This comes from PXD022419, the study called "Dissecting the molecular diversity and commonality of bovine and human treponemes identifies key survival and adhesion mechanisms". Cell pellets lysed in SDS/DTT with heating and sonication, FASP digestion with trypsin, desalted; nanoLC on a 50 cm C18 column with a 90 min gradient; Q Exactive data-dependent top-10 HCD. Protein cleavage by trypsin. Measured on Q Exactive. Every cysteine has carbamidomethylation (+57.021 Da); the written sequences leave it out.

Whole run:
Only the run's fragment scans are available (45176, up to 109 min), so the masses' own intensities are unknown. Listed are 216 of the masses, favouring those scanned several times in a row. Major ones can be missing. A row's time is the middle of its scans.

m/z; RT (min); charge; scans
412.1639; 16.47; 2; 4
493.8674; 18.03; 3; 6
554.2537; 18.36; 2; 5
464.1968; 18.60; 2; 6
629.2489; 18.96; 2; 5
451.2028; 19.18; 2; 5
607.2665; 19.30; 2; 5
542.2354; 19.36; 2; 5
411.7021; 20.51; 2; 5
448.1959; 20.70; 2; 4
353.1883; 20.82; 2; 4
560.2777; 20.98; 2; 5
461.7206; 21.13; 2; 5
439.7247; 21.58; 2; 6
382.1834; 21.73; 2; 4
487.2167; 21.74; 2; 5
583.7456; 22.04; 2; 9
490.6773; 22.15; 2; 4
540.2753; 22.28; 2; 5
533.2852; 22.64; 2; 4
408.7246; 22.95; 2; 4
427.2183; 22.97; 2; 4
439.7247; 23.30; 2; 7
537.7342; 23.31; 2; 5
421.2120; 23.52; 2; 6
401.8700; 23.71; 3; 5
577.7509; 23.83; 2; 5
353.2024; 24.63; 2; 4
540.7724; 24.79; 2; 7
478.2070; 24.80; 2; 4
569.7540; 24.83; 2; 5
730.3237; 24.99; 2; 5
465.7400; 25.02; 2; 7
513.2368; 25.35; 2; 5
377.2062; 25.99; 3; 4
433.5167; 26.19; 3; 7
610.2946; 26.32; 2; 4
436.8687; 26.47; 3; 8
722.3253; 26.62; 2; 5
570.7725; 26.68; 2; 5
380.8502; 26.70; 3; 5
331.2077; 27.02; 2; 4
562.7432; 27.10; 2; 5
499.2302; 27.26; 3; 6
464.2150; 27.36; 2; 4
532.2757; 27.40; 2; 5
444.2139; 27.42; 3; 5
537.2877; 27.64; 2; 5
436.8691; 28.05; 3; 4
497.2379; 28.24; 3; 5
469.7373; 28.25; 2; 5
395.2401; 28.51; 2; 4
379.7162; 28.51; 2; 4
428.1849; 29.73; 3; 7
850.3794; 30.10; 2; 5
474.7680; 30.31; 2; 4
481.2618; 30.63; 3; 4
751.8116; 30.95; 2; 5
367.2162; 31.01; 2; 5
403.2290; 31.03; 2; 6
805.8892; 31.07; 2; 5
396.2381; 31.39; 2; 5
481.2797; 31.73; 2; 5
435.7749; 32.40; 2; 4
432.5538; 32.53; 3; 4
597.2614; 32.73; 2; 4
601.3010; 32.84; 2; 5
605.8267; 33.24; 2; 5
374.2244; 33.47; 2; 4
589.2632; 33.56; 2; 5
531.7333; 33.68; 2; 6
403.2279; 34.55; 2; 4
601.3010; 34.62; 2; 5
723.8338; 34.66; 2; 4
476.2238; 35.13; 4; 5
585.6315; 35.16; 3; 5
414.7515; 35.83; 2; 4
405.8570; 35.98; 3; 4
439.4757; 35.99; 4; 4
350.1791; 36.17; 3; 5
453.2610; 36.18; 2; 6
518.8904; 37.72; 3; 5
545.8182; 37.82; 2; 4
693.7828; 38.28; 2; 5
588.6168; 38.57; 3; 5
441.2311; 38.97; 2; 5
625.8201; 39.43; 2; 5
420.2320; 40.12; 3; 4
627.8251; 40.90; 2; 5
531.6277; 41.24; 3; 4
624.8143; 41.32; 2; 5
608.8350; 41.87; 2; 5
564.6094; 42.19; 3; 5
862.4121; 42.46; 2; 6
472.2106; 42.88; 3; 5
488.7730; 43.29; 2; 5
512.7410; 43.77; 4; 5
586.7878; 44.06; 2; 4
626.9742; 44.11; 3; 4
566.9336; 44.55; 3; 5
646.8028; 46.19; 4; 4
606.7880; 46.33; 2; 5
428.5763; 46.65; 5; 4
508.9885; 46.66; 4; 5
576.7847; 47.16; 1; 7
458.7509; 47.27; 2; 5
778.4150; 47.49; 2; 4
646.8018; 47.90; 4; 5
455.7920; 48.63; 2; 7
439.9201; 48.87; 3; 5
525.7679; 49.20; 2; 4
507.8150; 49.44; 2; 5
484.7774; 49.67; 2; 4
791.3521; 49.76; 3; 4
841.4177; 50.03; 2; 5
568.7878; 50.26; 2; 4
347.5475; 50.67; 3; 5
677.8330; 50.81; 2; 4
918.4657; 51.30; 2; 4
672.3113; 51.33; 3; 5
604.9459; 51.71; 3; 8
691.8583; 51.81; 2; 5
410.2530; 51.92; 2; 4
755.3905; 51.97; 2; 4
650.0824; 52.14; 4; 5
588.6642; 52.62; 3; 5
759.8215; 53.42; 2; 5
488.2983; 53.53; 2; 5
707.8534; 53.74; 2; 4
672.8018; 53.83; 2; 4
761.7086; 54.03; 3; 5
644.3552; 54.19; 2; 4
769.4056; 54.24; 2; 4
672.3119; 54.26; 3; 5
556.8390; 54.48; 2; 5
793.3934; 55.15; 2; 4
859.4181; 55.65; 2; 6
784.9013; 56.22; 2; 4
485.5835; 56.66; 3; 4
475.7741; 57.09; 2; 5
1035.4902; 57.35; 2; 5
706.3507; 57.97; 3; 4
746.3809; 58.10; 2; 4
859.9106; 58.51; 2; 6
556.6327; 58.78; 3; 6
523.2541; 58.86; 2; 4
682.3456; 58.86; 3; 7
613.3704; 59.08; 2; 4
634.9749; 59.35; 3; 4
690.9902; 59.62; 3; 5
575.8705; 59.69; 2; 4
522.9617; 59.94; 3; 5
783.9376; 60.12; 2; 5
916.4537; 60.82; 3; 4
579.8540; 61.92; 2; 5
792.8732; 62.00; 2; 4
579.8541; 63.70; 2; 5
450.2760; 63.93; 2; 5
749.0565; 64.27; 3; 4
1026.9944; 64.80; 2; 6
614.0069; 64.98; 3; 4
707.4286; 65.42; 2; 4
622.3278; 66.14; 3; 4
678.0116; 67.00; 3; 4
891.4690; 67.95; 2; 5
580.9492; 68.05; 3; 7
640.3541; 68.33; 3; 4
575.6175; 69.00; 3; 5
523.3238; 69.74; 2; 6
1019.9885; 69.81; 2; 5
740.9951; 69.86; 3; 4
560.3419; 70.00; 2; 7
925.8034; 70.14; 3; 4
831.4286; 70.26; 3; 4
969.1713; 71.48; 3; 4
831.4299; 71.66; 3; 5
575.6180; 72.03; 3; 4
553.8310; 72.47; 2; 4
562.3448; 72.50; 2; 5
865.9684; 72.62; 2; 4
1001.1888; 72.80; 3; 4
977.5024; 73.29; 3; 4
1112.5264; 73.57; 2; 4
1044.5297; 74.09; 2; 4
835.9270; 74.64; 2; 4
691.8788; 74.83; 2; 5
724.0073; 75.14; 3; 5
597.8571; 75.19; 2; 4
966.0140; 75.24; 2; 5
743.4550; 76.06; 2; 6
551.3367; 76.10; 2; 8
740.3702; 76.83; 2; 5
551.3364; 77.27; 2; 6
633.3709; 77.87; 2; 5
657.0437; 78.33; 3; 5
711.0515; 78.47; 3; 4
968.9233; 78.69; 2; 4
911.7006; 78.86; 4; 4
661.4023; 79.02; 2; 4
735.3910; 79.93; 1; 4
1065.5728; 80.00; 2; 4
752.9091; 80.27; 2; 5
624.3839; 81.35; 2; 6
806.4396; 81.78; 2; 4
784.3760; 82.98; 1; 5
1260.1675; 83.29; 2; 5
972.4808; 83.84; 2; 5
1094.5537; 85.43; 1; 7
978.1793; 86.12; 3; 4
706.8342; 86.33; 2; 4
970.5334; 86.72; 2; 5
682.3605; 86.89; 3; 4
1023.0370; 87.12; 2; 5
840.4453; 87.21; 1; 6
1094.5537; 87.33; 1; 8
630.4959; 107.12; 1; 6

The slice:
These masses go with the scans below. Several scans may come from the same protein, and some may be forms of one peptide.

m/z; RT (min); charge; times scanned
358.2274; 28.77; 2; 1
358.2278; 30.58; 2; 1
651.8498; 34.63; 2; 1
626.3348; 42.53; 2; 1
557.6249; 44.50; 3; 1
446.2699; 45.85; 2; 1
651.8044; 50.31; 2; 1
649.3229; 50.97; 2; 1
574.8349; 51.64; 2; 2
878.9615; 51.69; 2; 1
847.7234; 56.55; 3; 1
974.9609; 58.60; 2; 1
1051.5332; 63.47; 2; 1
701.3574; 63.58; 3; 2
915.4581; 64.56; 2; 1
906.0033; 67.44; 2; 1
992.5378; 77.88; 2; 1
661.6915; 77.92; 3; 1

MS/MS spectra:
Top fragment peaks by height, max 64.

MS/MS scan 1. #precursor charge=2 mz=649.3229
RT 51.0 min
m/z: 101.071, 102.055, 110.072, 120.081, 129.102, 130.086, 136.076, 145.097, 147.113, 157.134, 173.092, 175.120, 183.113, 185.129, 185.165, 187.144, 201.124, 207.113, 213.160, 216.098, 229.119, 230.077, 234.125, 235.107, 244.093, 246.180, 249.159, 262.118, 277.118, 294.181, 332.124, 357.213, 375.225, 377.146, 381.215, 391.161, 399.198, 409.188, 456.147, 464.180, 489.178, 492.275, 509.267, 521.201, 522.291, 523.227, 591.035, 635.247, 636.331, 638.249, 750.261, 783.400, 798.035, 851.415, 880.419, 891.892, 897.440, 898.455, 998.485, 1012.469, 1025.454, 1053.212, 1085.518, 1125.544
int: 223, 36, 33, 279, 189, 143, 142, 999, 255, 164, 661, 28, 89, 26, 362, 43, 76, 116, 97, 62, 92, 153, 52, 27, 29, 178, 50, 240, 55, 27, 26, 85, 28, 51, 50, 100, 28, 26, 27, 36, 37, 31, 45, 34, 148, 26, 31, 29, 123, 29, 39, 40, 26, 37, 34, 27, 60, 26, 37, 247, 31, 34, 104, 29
Peak labels: 147.113 [y1], 246.180 [y2], 375.225 [y3], 522.291 [y4], 636.331 [y5], 783.400 [y6], 897.440 [y7], 1012.469 [y8], 1125.544 [y9], 173.092 [b2], 129.102 [y1-H2O], 130.086 [y1-NH3], 357.213 [y3-H2O], 880.419 [y7-NH3], 145.097 [a2], 157.134 [AL-CO internal], 185.129 [AL internal], 201.124 [LD-CO internal], 229.119 [LD internal], 230.077 [DN internal], 234.125 [NF-CO internal], 262.118 [NF internal], 277.118 [FE internal], 377.146 [DNF internal], 391.161 [NFE internal], 409.188 [FNF internal], 523.227 [NFNF internal], 102.055 [immonium E], 120.081 [immonium F]
Rank 1: TALDNFNFEVK
Probability correct: 90%
Protein: ABC transporter ATP-binding protein (TPE_0790, S6A364, Treponema pedis)

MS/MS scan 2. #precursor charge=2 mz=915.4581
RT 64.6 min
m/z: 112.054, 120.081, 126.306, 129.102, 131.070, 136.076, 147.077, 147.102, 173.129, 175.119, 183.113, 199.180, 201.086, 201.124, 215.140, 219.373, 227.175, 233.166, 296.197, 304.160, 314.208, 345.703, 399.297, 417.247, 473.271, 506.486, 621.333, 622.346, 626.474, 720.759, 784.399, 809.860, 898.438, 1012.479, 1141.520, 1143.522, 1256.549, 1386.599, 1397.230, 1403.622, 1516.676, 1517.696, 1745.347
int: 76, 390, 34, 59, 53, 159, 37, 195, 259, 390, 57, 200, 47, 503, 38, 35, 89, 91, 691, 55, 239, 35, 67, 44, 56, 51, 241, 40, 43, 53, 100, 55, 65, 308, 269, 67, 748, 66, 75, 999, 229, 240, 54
Peak labels: 175.119 [y1], 304.160 [y2], 417.247 [y3], 621.333 [y5], 784.399 [y6], 898.438 [y7], 1012.479 [y8], 1141.520 [y9], 1256.549 [y10], 1403.622 [y11], 201.124 [b2], 314.208 [b3], 1386.599 [y11-NH3], 183.113 [b2-H2O], 296.197 [b3-H2O], 173.129 [a2], 199.180 [IL-CO internal], 227.175 [IL internal], 120.081 [immonium F], 136.076 [immonium Y]
Rank 1: ISILFDENNYGFIER
Probability correct: 99%
Protein: PDZ domain-containing protein (TPE_1004, S5ZTN6, Treponema pedis)

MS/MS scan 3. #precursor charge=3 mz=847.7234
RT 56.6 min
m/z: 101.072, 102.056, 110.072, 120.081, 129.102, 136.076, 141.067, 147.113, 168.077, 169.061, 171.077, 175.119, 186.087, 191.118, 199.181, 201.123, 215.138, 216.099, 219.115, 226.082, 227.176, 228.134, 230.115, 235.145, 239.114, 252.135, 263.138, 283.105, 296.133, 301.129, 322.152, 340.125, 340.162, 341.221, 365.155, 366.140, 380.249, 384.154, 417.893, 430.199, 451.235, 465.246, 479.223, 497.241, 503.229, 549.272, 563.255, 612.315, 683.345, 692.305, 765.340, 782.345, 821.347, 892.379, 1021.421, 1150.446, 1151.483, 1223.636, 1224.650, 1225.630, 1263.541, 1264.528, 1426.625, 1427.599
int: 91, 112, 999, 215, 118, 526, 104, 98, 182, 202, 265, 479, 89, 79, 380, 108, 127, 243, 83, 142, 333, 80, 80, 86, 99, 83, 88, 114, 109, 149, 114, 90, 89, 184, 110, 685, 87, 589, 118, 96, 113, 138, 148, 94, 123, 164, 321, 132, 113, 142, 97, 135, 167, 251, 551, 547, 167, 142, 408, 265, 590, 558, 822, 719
Peak labels: 175.119 [y1], 563.255 [y4], 692.305 [y5], 821.347 [y6], 892.379 [y7], 1021.421 [y8], 1150.446 [y9], 1263.541 [y10], 1426.625 [y11], 782.345 [y12 2+], 186.087 [b2], 168.077 [b2-H2O], 169.061 [b2-NH3], 283.105 [b3-NH3], 384.154 [b4-NH3], 497.241 [b5-NH3], 549.272 [b10-H2O 2+], 101.072 [a1], 215.138 [TI internal], 216.099 [NT internal], 235.145 [VY-CO internal], 239.114 [TH internal], 263.138 [VY internal], 301.129 [HY internal], 322.152 [TTH-H2O internal], 340.162 [TTH internal], 102.056 [immonium E], 110.072 [immonium H], 136.076 [immonium Y]
Rank 1: QGNTIVYTTHYLEEAEELCDR
Probability correct: 99%
Protein: ABC transporter ATP-binding protein (TPE_0790, S6A364, Treponema pedis)
Further peaks fit a co-eluting peptide: IINEPTAASLAFGFNK, charge 2, m/z 846.95; its peaks: 147.113 [y1], 227.176 [b2], 341.221 [b3], 465.246 [y4], 612.315 [y5], 1223.636 [y12]

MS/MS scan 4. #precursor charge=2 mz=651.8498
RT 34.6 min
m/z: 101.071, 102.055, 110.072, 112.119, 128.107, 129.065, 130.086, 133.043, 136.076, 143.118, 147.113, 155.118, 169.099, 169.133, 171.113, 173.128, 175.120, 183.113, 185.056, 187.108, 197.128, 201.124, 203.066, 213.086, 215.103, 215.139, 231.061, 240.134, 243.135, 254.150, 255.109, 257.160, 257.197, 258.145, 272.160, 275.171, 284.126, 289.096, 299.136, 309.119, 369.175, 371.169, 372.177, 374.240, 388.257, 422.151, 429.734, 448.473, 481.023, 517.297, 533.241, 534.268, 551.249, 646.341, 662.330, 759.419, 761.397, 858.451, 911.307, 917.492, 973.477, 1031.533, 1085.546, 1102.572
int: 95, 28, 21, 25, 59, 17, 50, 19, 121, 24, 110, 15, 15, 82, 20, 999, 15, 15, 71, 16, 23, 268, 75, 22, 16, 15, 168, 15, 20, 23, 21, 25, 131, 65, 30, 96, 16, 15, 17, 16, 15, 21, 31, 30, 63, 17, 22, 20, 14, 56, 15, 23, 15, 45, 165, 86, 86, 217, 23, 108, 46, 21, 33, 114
Peak labels: 147.113 [y1], 275.171 [y2], 388.257 [y3], 517.297 [y4], 646.341 [y5], 759.419 [y6], 917.492 [y8], 1031.533 [y9], 1102.572 [y10], 201.124 [b2], 272.160 [b3], 130.086 [y1-NH3], 257.160 [y2-H2O], 258.145 [y2-NH3], 1085.546 [y10-NH3], 183.113 [b2-H2O], 254.150 [b3-H2O], 369.175 [b4-NH3], 173.128 [a2], 143.118 [VA-CO internal], 171.113 [VA internal], 197.128 [TL-H2O internal], 215.139 [TL internal], 243.135 [LE internal], 372.177 [LEE internal], 101.071 [immonium Q], 102.055 [immonium E]
Rank 1: TVANGTLEELQK
Probability correct: 99%
Protein: ABC transporter ATP-binding protein (TPE_0790, S6A364, Treponema pedis)

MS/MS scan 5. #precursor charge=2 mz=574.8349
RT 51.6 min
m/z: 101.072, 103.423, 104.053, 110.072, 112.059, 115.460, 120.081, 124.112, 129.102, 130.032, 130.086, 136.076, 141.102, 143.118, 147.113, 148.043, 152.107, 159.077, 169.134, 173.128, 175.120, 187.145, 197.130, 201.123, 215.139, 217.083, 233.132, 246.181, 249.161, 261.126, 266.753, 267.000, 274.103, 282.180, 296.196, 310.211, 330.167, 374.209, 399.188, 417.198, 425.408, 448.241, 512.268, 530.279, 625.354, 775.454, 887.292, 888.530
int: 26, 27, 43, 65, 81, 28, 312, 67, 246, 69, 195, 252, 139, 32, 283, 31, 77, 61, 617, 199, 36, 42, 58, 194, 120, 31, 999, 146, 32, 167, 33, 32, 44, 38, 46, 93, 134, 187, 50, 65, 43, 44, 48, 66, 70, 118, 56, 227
Peak labels: 147.113 [y1], 246.181 [y2], 775.454 [y7], 888.530 [y8], 261.126 [b2], 374.209 [b3], 129.102 [y1-H2O], 130.086 [y1-NH3], 197.130 [b2-CH4SO], 310.211 [b3-CH4SO], 233.132 [a2], 330.167 [TDL internal], 417.198 [TVTD internal], 104.053 [immonium M]
Rank 1: M(ox)ILTVTDLVK
Probability correct: 90%
Protein: ABC transporter ATP-binding protein (TPE_0790, S6A364, Treponema pedis)

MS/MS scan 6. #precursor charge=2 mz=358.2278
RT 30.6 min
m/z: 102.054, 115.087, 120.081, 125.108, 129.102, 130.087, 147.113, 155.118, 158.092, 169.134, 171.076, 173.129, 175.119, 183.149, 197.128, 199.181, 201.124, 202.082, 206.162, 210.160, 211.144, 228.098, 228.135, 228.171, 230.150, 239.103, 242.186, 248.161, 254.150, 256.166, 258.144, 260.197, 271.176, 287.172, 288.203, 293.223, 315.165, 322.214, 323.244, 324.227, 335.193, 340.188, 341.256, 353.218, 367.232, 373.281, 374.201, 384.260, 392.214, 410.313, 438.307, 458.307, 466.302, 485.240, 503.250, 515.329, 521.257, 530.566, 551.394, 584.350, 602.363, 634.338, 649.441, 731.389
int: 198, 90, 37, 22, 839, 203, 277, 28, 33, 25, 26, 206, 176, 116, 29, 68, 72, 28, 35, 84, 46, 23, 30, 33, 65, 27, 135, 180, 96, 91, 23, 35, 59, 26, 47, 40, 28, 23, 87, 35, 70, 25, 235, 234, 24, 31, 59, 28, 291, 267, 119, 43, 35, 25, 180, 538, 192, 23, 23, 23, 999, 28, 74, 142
Peak labels: 175.119 [y1], 288.203 [y2], 458.307 [y4], 515.329 [y5], 602.363 [y6], 201.124 [b2], 258.144 [b3], 315.165 [b4], 158.092 [y1-NH3], 271.176 [y2-NH3], 384.260 [y3-NH3], 584.350 [y6-H2O], 173.129 [a2], 230.150 [a3], 287.172 [a4], 202.082 [SGG internal], 228.135 [GGL internal]
Rank 1: LSGGLLR
Probability correct: 99%
Protein: ABC transporter ATP-binding protein (TPE_0790, S6A364, Treponema pedis)
Further peaks fit a co-eluting peptide: LKVPLEGSTK, charge 3, m/z 357.89; its peaks: 147.113 [y1], 242.186 [b2], 248.161 [y2], 335.193 [y3], 341.256 [b3], 392.214 [y4], 438.307 [b4], 521.257 [y5], 551.394 [b5], 634.338 [y6], 731.389 [y7]

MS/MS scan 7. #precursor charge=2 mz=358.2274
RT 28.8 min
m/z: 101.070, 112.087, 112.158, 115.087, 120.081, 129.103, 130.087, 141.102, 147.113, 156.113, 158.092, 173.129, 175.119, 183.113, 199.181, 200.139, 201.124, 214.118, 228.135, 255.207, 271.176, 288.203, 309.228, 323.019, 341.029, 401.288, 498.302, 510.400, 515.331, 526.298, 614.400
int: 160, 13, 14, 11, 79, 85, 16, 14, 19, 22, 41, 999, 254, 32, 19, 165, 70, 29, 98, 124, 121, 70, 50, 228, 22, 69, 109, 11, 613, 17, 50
The same precursor as scan 6, but 2 min earlier. The peaks in common include that scan's b2, y1, y2 and y5.
Peak labels: 175.119 [y1], 288.203 [y2], 401.288 [y3], 515.331 [y5], 201.124 [b2], 158.092 [y1-NH3], 271.176 [y2-NH3], 498.302 [y5-NH3], 183.113 [b2-H2O], 173.129 [a2], 228.135 [GGL internal], 112.087 [immonium R-NH3]
Rank 1: LSGGLLR
Probability correct: 85%
Lower-ranked matches: something unlisted, 15%
Protein: ABC transporter ATP-binding protein (TPE_0790, S6A364, Treponema pedis)

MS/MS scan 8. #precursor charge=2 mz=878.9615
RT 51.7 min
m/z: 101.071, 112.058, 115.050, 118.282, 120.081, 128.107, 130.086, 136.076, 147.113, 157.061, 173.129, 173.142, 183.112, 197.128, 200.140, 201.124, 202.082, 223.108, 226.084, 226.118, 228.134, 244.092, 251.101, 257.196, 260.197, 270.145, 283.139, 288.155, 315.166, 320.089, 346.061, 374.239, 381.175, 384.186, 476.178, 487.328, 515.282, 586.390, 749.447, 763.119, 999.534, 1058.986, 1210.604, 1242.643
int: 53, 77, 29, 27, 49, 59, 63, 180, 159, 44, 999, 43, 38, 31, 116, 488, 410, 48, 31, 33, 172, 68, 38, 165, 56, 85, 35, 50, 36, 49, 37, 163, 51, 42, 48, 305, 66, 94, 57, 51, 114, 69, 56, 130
Peak labels: 147.113 [y1], 260.197 [y2], 374.239 [y3], 487.328 [y4], 586.390 [y5], 749.447 [y6], 1242.643 [y10], 201.124 [b2], 288.155 [b3], 515.282 [b5], 130.086 [y1-NH3], 183.112 [b2-H2O], 270.145 [b3-H2O], 384.186 [b4-H2O], 173.129 [a2], 200.140 [NI-CO internal], 202.082 [SN internal], 223.108 [SY-CO internal], 226.084 [NE-H2O internal], 228.134 [NI internal], 244.092 [NE internal], 251.101 [SY internal], 315.166 [SNI internal], 136.076 [immonium Y]
Rank 1: TVSNINESYYVLNLK
Probability correct: 99%
Protein: PDZ domain-containing protein (TPE_1004, S5ZTN6, Treponema pedis)

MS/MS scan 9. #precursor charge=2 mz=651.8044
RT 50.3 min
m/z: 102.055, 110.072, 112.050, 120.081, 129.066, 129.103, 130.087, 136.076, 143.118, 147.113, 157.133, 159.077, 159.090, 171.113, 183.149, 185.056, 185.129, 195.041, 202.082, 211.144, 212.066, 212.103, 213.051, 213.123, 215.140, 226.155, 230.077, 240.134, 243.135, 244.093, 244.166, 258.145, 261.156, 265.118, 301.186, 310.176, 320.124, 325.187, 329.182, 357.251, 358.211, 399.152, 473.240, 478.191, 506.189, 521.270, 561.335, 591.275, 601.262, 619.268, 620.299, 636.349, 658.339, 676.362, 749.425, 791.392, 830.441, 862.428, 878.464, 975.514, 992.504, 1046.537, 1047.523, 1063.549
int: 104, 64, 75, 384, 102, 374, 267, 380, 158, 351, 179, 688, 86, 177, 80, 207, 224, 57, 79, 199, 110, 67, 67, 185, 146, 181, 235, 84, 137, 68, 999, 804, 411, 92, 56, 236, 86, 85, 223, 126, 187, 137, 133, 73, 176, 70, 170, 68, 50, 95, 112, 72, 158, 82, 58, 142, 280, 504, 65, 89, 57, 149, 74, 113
Peak labels: 147.113 [y1], 310.176 [y2], 473.240 [y3], 830.441 [y6], 230.077 [b2], 129.103 [y1-H2O], 130.087 [y1-NH3], 212.066 [b2-H2O], 213.051 [b2-NH3], 202.082 [a2], 325.187 [NPL internal], 358.211 [PLF internal], 102.055 [immonium E], 120.081 [immonium F], 136.076 [immonium Y]
Rank 1: DNENPLFYYK
Probability correct: 99%
Protein: PDZ domain-containing protein (TPE_1004, S5ZTN6, Treponema pedis)
Further peaks fit a co-eluting peptide: SAVALADDGFLPK, charge 2, m/z 652.35; its peaks: 159.077 [b2], 244.166 [y2], 258.145 [b3], 329.182 [b4], 357.251 [y3], 561.335 [y5], 676.362 [y6], 791.392 [y7], 862.428 [y8], 975.514 [y9]

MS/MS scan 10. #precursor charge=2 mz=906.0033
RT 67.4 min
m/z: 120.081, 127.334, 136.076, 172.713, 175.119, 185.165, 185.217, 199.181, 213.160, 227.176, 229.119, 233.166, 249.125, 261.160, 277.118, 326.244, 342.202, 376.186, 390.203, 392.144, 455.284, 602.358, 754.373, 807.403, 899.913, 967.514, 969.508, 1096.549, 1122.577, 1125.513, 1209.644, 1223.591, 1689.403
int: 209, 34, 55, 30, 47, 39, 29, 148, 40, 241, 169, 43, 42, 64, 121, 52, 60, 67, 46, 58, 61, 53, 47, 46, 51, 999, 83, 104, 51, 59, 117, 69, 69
Peak labels: 175.119 [y1], 967.514 [y8], 1096.549 [y9], 1209.644 [y10], 227.176 [b2], 326.244 [b3], 455.284 [b4], 602.358 [b5], 199.181 [a2], 185.165 [IV-CO internal], 213.160 [IV internal], 229.119 [VE internal], 233.166 [FI-CO internal], 249.125 [EF-CO internal], 261.160 [FI internal], 277.118 [EF internal], 342.202 [IVE internal], 376.186 [VEF internal], 390.203 [EFI internal], 120.081 [immonium F]
Rank 1: IIVEFIEPPLNLEER
Probability correct: 99%
Protein: ABC transporter ATP-binding protein (TPE_0790, S6A364, Treponema pedis)

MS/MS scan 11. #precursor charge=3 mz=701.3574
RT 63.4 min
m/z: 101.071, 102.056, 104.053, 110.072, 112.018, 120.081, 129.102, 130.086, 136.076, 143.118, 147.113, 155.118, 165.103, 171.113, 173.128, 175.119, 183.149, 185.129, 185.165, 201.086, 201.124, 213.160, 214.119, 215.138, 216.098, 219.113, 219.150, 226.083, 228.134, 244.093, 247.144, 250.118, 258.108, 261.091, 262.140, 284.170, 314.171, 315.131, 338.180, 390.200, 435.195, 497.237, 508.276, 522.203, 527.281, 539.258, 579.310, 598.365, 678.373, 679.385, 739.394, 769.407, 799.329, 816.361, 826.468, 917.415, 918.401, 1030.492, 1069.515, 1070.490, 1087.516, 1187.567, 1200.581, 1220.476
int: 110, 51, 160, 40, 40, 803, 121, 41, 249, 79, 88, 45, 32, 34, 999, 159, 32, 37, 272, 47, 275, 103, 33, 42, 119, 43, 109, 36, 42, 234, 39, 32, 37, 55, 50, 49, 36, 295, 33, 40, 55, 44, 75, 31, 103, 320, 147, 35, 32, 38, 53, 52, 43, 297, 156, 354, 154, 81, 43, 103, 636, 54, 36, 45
Peak labels: 175.119 [y1], 338.180 [y2], 539.258 [y4], 816.361 [y6], 917.415 [y7], 1030.492 [y8], 1087.516 [y9], 213.160 [b2], 527.281 [b5], 769.407 [b7], 435.195 [y3-NH3], 799.329 [y6-NH3], 1069.515 [y9-H2O], 1070.490 [y9-NH3], 185.165 [a2], 143.118 [GL-CO internal], 171.113 [GL internal], 185.129 [AI internal], 201.086 [EA internal], 214.119 [VN internal], 215.138 [LT internal], 216.098 [TN internal], 219.150 [FV-CO internal], 226.083 [NE-H2O internal], 244.093 [NE internal], 247.144 [FV internal], 314.171 [EAI internal], 315.131 [NEA internal], 390.200 [IEF internal], 102.056 [immonium E], 120.081 [immonium F], 136.076 [immonium Y]
Rank 1: LVNEAIEFVGLTNYSNYR
Probability correct: 99%
Protein: ABC transporter ATP-binding protein (TPE_0790, S6A364, Treponema pedis)

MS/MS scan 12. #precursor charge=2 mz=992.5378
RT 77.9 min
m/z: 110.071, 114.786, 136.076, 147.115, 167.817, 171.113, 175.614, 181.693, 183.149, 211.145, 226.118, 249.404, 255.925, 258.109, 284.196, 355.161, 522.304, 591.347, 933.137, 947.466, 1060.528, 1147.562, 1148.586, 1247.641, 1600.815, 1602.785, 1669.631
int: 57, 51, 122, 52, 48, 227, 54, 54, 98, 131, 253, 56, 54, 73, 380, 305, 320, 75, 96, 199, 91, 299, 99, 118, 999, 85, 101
Peak labels: 522.304 [y4], 947.466 [y7], 1060.528 [y8], 1147.562 [y9], 1600.815 [y13], 171.113 [b2], 284.196 [b3], 591.347 [b6-NH3], 226.118 [PQ internal], 258.109 [QE internal], 355.161 [PQE internal], 136.076 [immonium Y]
Rank 1: IGLVPQEVSLFYDFTVR picked at isotope +1
Probability correct: 90%
Protein: ABC transporter ATP-binding protein (TPE_0790, S6A364, Treponema pedis)

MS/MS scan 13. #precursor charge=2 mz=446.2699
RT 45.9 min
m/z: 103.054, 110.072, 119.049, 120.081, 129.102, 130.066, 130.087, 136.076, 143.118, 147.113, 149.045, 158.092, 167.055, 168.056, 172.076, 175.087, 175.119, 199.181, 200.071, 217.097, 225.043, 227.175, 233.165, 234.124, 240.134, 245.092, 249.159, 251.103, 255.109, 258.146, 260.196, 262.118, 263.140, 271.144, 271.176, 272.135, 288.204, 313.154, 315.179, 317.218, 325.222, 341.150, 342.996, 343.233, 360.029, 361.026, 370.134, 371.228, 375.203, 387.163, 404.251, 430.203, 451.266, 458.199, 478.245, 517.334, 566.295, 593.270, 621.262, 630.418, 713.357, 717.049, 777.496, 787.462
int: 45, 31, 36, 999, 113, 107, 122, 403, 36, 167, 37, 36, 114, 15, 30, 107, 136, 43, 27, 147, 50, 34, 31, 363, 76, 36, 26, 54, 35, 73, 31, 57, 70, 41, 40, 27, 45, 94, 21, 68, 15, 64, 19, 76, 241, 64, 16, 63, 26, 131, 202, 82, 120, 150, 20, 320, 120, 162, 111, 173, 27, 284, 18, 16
Peak labels: 147.113 [y1], 260.196 [y2], 317.218 [y3], 404.251 [y4], 517.334 [y5], 630.418 [y6], 777.496 [y7], 262.118 [b2], 375.203 [b3], 129.102 [y1-H2O], 130.087 [y1-NH3], 245.092 [b2-NH3], 234.124 [a2], 240.134 [LSG-H2O internal], 258.146 [LSG internal], 371.228 [ILSG internal], 120.081 [immonium F]
Rank 1: NFILSGIK
Probability correct: 99%
Protein: ABC transporter ATP-binding protein (TPE_0790, S6A364, Treponema pedis)
Further peaks fit a co-eluting peptide: DRDAYFDYLR, charge 3, m/z 445.21; its peaks: 175.119 [y1], 272.135 [b2], 288.204 [y2], 387.163 [b3], 451.266 [y3], 458.199 [b4], 566.295 [y4], 621.262 [b5], 713.357 [y5]

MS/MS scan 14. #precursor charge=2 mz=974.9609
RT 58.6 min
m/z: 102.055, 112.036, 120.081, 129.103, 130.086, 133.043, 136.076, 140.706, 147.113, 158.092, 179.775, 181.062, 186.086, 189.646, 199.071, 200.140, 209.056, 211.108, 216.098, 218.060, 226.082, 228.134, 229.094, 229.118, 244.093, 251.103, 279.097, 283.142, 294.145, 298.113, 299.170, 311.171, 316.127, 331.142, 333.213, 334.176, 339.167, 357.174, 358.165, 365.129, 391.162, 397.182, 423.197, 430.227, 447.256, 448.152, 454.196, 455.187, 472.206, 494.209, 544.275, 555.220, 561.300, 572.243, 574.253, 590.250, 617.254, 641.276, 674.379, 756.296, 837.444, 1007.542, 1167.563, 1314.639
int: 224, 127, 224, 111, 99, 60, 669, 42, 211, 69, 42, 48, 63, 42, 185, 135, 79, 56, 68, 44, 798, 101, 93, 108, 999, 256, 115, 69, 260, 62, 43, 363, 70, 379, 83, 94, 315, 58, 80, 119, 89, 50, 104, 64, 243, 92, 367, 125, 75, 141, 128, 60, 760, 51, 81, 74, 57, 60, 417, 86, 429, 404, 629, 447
Peak labels: 147.113 [y1], 333.213 [y3], 447.256 [y4], 561.300 [y5], 674.379 [y6], 837.444 [y7], 1007.542 [y9], 1167.563 [y10], 1314.639 [y11], 244.093 [b2], 357.174 [b3], 472.206 [b4], 129.103 [y1-H2O], 130.086 [y1-NH3], 430.227 [y4-NH3], 544.275 [y5-NH3], 226.082 [b2-H2O], 339.167 [b3-H2O], 454.196 [b4-H2O], 617.254 [b5-H2O], 102.055 [a1], 216.098 [a2], 200.140 [NI-CO internal], 218.060 [CG internal], 228.134 [NI internal], 229.094 [NN internal], 229.118 [ID internal], 251.103 [DY-CO internal], 279.097 [DY internal], 298.113 [NNS-H2O internal], 316.127 [NNS internal], 331.142 [CGL internal], 334.176 [GLY internal], 365.129 [FCG internal], 494.209 [CGLY internal], 120.081 [immonium F], 133.043 [immonium C(cam)], 136.076 [immonium Y]
Rank 1: ENIDYFCGLYINNSVK
Probability correct: 99%
Protein: ABC transporter ATP-binding protein (TPE_0790, S6A364, Treponema pedis)

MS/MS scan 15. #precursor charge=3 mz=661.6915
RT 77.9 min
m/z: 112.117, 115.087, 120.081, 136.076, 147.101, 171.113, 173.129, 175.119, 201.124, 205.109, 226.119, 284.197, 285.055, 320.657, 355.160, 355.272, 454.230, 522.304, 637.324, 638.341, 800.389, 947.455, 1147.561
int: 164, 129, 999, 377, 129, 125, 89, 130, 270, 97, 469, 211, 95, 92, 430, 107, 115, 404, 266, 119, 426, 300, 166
Peak labels: 175.119 [y1], 522.304 [y4], 637.324 [y5], 800.389 [y6], 947.455 [y7], 1147.561 [y9], 171.113 [b2], 284.197 [b3], 173.129 [SL-CO internal], 201.124 [SL internal], 226.119 [PQ internal], 355.160 [PQE internal], 454.230 [VPQE internal], 120.081 [immonium F], 136.076 [immonium Y]
Rank 1: IGLVPQEVSLFYDFTVR
Probability correct: 99%
Protein: ABC transporter ATP-binding protein (TPE_0790, S6A364, Treponema pedis)

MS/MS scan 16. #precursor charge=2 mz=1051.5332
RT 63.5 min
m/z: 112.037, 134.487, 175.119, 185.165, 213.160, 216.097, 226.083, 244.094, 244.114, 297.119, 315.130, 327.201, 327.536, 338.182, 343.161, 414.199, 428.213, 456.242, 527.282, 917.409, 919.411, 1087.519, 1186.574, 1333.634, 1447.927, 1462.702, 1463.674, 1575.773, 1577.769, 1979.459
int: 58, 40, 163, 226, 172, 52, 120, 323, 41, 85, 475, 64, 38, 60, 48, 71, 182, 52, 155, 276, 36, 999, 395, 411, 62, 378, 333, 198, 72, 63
The same neutral mass as scan 11, in a different charge state and at about the same time. The peaks in common include scan 11's b2, b5, y1, y2, y7 and y9.
Peak labels: 175.119 [y1], 338.182 [y2], 917.409 [y7], 1087.519 [y9], 1186.574 [y10], 1333.634 [y11], 1462.702 [y12], 1575.773 [y13], 213.160 [b2], 327.201 [b3], 456.242 [b4], 527.282 [b5], 185.165 [a2], 216.097 [TN internal], 226.083 [NE-H2O internal], 244.094 [NE internal], 297.119 [NEA-H2O internal], 315.130 [NEA internal], 343.161 [VNE internal], 414.199 [VNEA internal], 428.213 [NEAI internal]
Rank 1: LVNEAIEFVGLTNYSNYR
Probability correct: 99%
Protein: ABC transporter ATP-binding protein (TPE_0790, S6A364, Treponema pedis)

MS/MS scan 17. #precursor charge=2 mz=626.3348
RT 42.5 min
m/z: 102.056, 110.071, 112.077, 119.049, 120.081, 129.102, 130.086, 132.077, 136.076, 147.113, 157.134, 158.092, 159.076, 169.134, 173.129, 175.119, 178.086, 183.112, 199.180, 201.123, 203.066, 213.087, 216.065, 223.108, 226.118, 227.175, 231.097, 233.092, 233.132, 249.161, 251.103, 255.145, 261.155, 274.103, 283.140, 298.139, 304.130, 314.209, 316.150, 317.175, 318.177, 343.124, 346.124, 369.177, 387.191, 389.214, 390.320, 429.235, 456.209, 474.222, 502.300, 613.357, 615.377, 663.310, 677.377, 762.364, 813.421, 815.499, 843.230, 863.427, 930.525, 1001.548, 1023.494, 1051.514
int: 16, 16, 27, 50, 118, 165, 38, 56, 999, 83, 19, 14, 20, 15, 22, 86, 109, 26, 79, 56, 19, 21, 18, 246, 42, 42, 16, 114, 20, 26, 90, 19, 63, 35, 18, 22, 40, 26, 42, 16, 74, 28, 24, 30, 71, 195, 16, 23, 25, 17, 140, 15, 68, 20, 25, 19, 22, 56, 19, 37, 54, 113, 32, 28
Peak labels: 147.113 [y1], 261.155 [y2], 318.177 [y3], 389.214 [y4], 502.300 [y5], 615.377 [y6], 815.499 [y8], 930.525 [y9], 251.103 [b2], 129.102 [y1-H2O], 130.086 [y1-NH3], 233.092 [b2-H2O], 304.130 [b3-H2O], 223.108 [a2], 159.076 [SA internal], 173.129 [SL-CO internal], 183.112 [SL-H2O internal], 199.180 [LI-CO internal], 201.123 [SL internal], 203.066 [DS internal], 227.175 [LI internal], 274.103 [SAD internal], 298.139 [DSL-H2O internal], 314.209 [SLI internal], 316.150 [DSL internal], 429.235 [DSLI internal], 136.076 [immonium Y]
Rank 1: YSADSLILAGNK
Probability correct: 99%
Protein: PDZ domain-containing protein (TPE_1004, S5ZTN6, Treponema pedis)

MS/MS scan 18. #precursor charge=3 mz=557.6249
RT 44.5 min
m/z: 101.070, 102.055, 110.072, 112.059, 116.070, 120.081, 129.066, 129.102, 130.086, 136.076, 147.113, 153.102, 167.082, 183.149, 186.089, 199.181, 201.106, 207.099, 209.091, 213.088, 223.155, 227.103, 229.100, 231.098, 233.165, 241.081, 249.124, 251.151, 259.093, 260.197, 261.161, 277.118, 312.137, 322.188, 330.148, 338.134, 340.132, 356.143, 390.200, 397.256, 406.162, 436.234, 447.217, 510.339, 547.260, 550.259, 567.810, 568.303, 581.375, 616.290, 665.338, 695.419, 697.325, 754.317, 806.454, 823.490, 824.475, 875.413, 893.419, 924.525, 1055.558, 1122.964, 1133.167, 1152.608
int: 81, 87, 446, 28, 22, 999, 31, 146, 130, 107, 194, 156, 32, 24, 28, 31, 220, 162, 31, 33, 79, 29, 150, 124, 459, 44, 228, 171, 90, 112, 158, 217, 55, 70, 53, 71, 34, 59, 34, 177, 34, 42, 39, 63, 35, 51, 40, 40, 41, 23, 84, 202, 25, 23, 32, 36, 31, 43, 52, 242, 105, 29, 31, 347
Peak labels: 147.113 [y1], 260.197 [y2], 397.256 [y3], 510.339 [y4], 581.375 [y5], 695.419 [y6], 924.525 [y8], 1055.558 [y9], 1152.608 [y10], 261.161 [b2], 390.200 [b3], 616.290 [b5], 129.102 [y1-H2O], 130.086 [y1-NH3], 806.454 [y7-NH3], 567.810 [y10-H2O 2+], 568.303 [y10-NH3 2+], 697.325 [b12-H2O 2+], 233.165 [a2], 201.106 [PM-CO internal], 209.091 [EP-H2O internal], 223.155 [LH-CO internal], 227.103 [EP internal], 229.100 [PM internal], 231.098 [EE-CO internal], 241.081 [EE-H2O internal], 249.124 [FE-CO internal], 251.151 [LH internal], 259.093 [EE internal], 277.118 [FE internal], 312.137 [PMT-H2O internal], 322.188 [ALH internal], 330.148 [PMT internal], 338.134 [EEP-H2O internal], 356.143 [EEP internal], 406.162 [FEE internal], 101.070 [immonium Q], 102.055 [immonium E], 110.072 [immonium H], 120.081 [immonium F]
Rank 1: IFEEPMTQNALHIK
Probability correct: 99%
Protein: ABC transporter ATP-binding protein (TPE_0790, S6A364, Treponema pedis)

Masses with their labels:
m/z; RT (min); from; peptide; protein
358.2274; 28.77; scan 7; LSGGLLR; ABC transporter ATP-binding protein (S6A364)
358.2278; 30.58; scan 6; LSGGLLR; ABC transporter ATP-binding protein (S6A364)
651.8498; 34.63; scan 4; TVANGTLEELQK; ABC transporter ATP-binding protein (S6A364)
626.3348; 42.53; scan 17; YSADSLILAGNK; PDZ domain-containing protein (S5ZTN6)
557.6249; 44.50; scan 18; IFEEPMTQNALHIK; ABC transporter ATP-binding protein (S6A364)
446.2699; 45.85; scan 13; NFILSGIK; ABC transporter ATP-binding protein (S6A364)
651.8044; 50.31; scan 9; DNENPLFYYK; PDZ domain-containing protein (S5ZTN6)
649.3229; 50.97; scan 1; TALDNFNFEVK; ABC transporter ATP-binding protein (S6A364)
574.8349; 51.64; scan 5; M(ox)ILTVTDLVK; ABC transporter ATP-binding protein (S6A364)
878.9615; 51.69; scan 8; TVSNINESYYVLNLK; PDZ domain-containing protein (S5ZTN6)
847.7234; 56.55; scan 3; QGNTIVYTTHYLEEAEELCDR; ABC transporter ATP-binding protein (S6A364)
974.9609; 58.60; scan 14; ENIDYFCGLYINNSVK; ABC transporter ATP-binding protein (S6A364)
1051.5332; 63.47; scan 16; LVNEAIEFVGLTNYSNYR; ABC transporter ATP-binding protein (S6A364)
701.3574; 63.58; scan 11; LVNEAIEFVGLTNYSNYR; ABC transporter ATP-binding protein (S6A364)
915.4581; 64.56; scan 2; ISILFDENNYGFIER; PDZ domain-containing protein (S5ZTN6)
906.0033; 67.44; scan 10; IIVEFIEPPLNLEER; ABC transporter ATP-binding protein (S6A364)
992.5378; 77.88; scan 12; IGLVPQEVSLFYDFTVR picked at isotope +1; ABC transporter ATP-binding protein (S6A364)
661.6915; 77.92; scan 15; IGLVPQEVSLFYDFTVR; ABC transporter ATP-binding protein (S6A364)

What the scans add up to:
- Scans 1, 3, 4, 5, 6, 7, 10, 11, 12, 13, 14, 15, 16 and 18: 11 peptides of ABC transporter ATP-binding protein (TPE_0790, S6A364, Treponema pedis). These scans cover residues 1-10, 16-26, 61-74, 77-109, 113-130, 134-140, 170-177, 182-202, 211-222 and 230-244 of its 311 residues.
- Scans 2, 8, 9 and 17: 4 peptides of PDZ domain-containing protein (TPE_1004, S5ZTN6, Treponema pedis). These scans cover residues 98-112, 118-129, 302-311 and 333-347 of its 411 residues.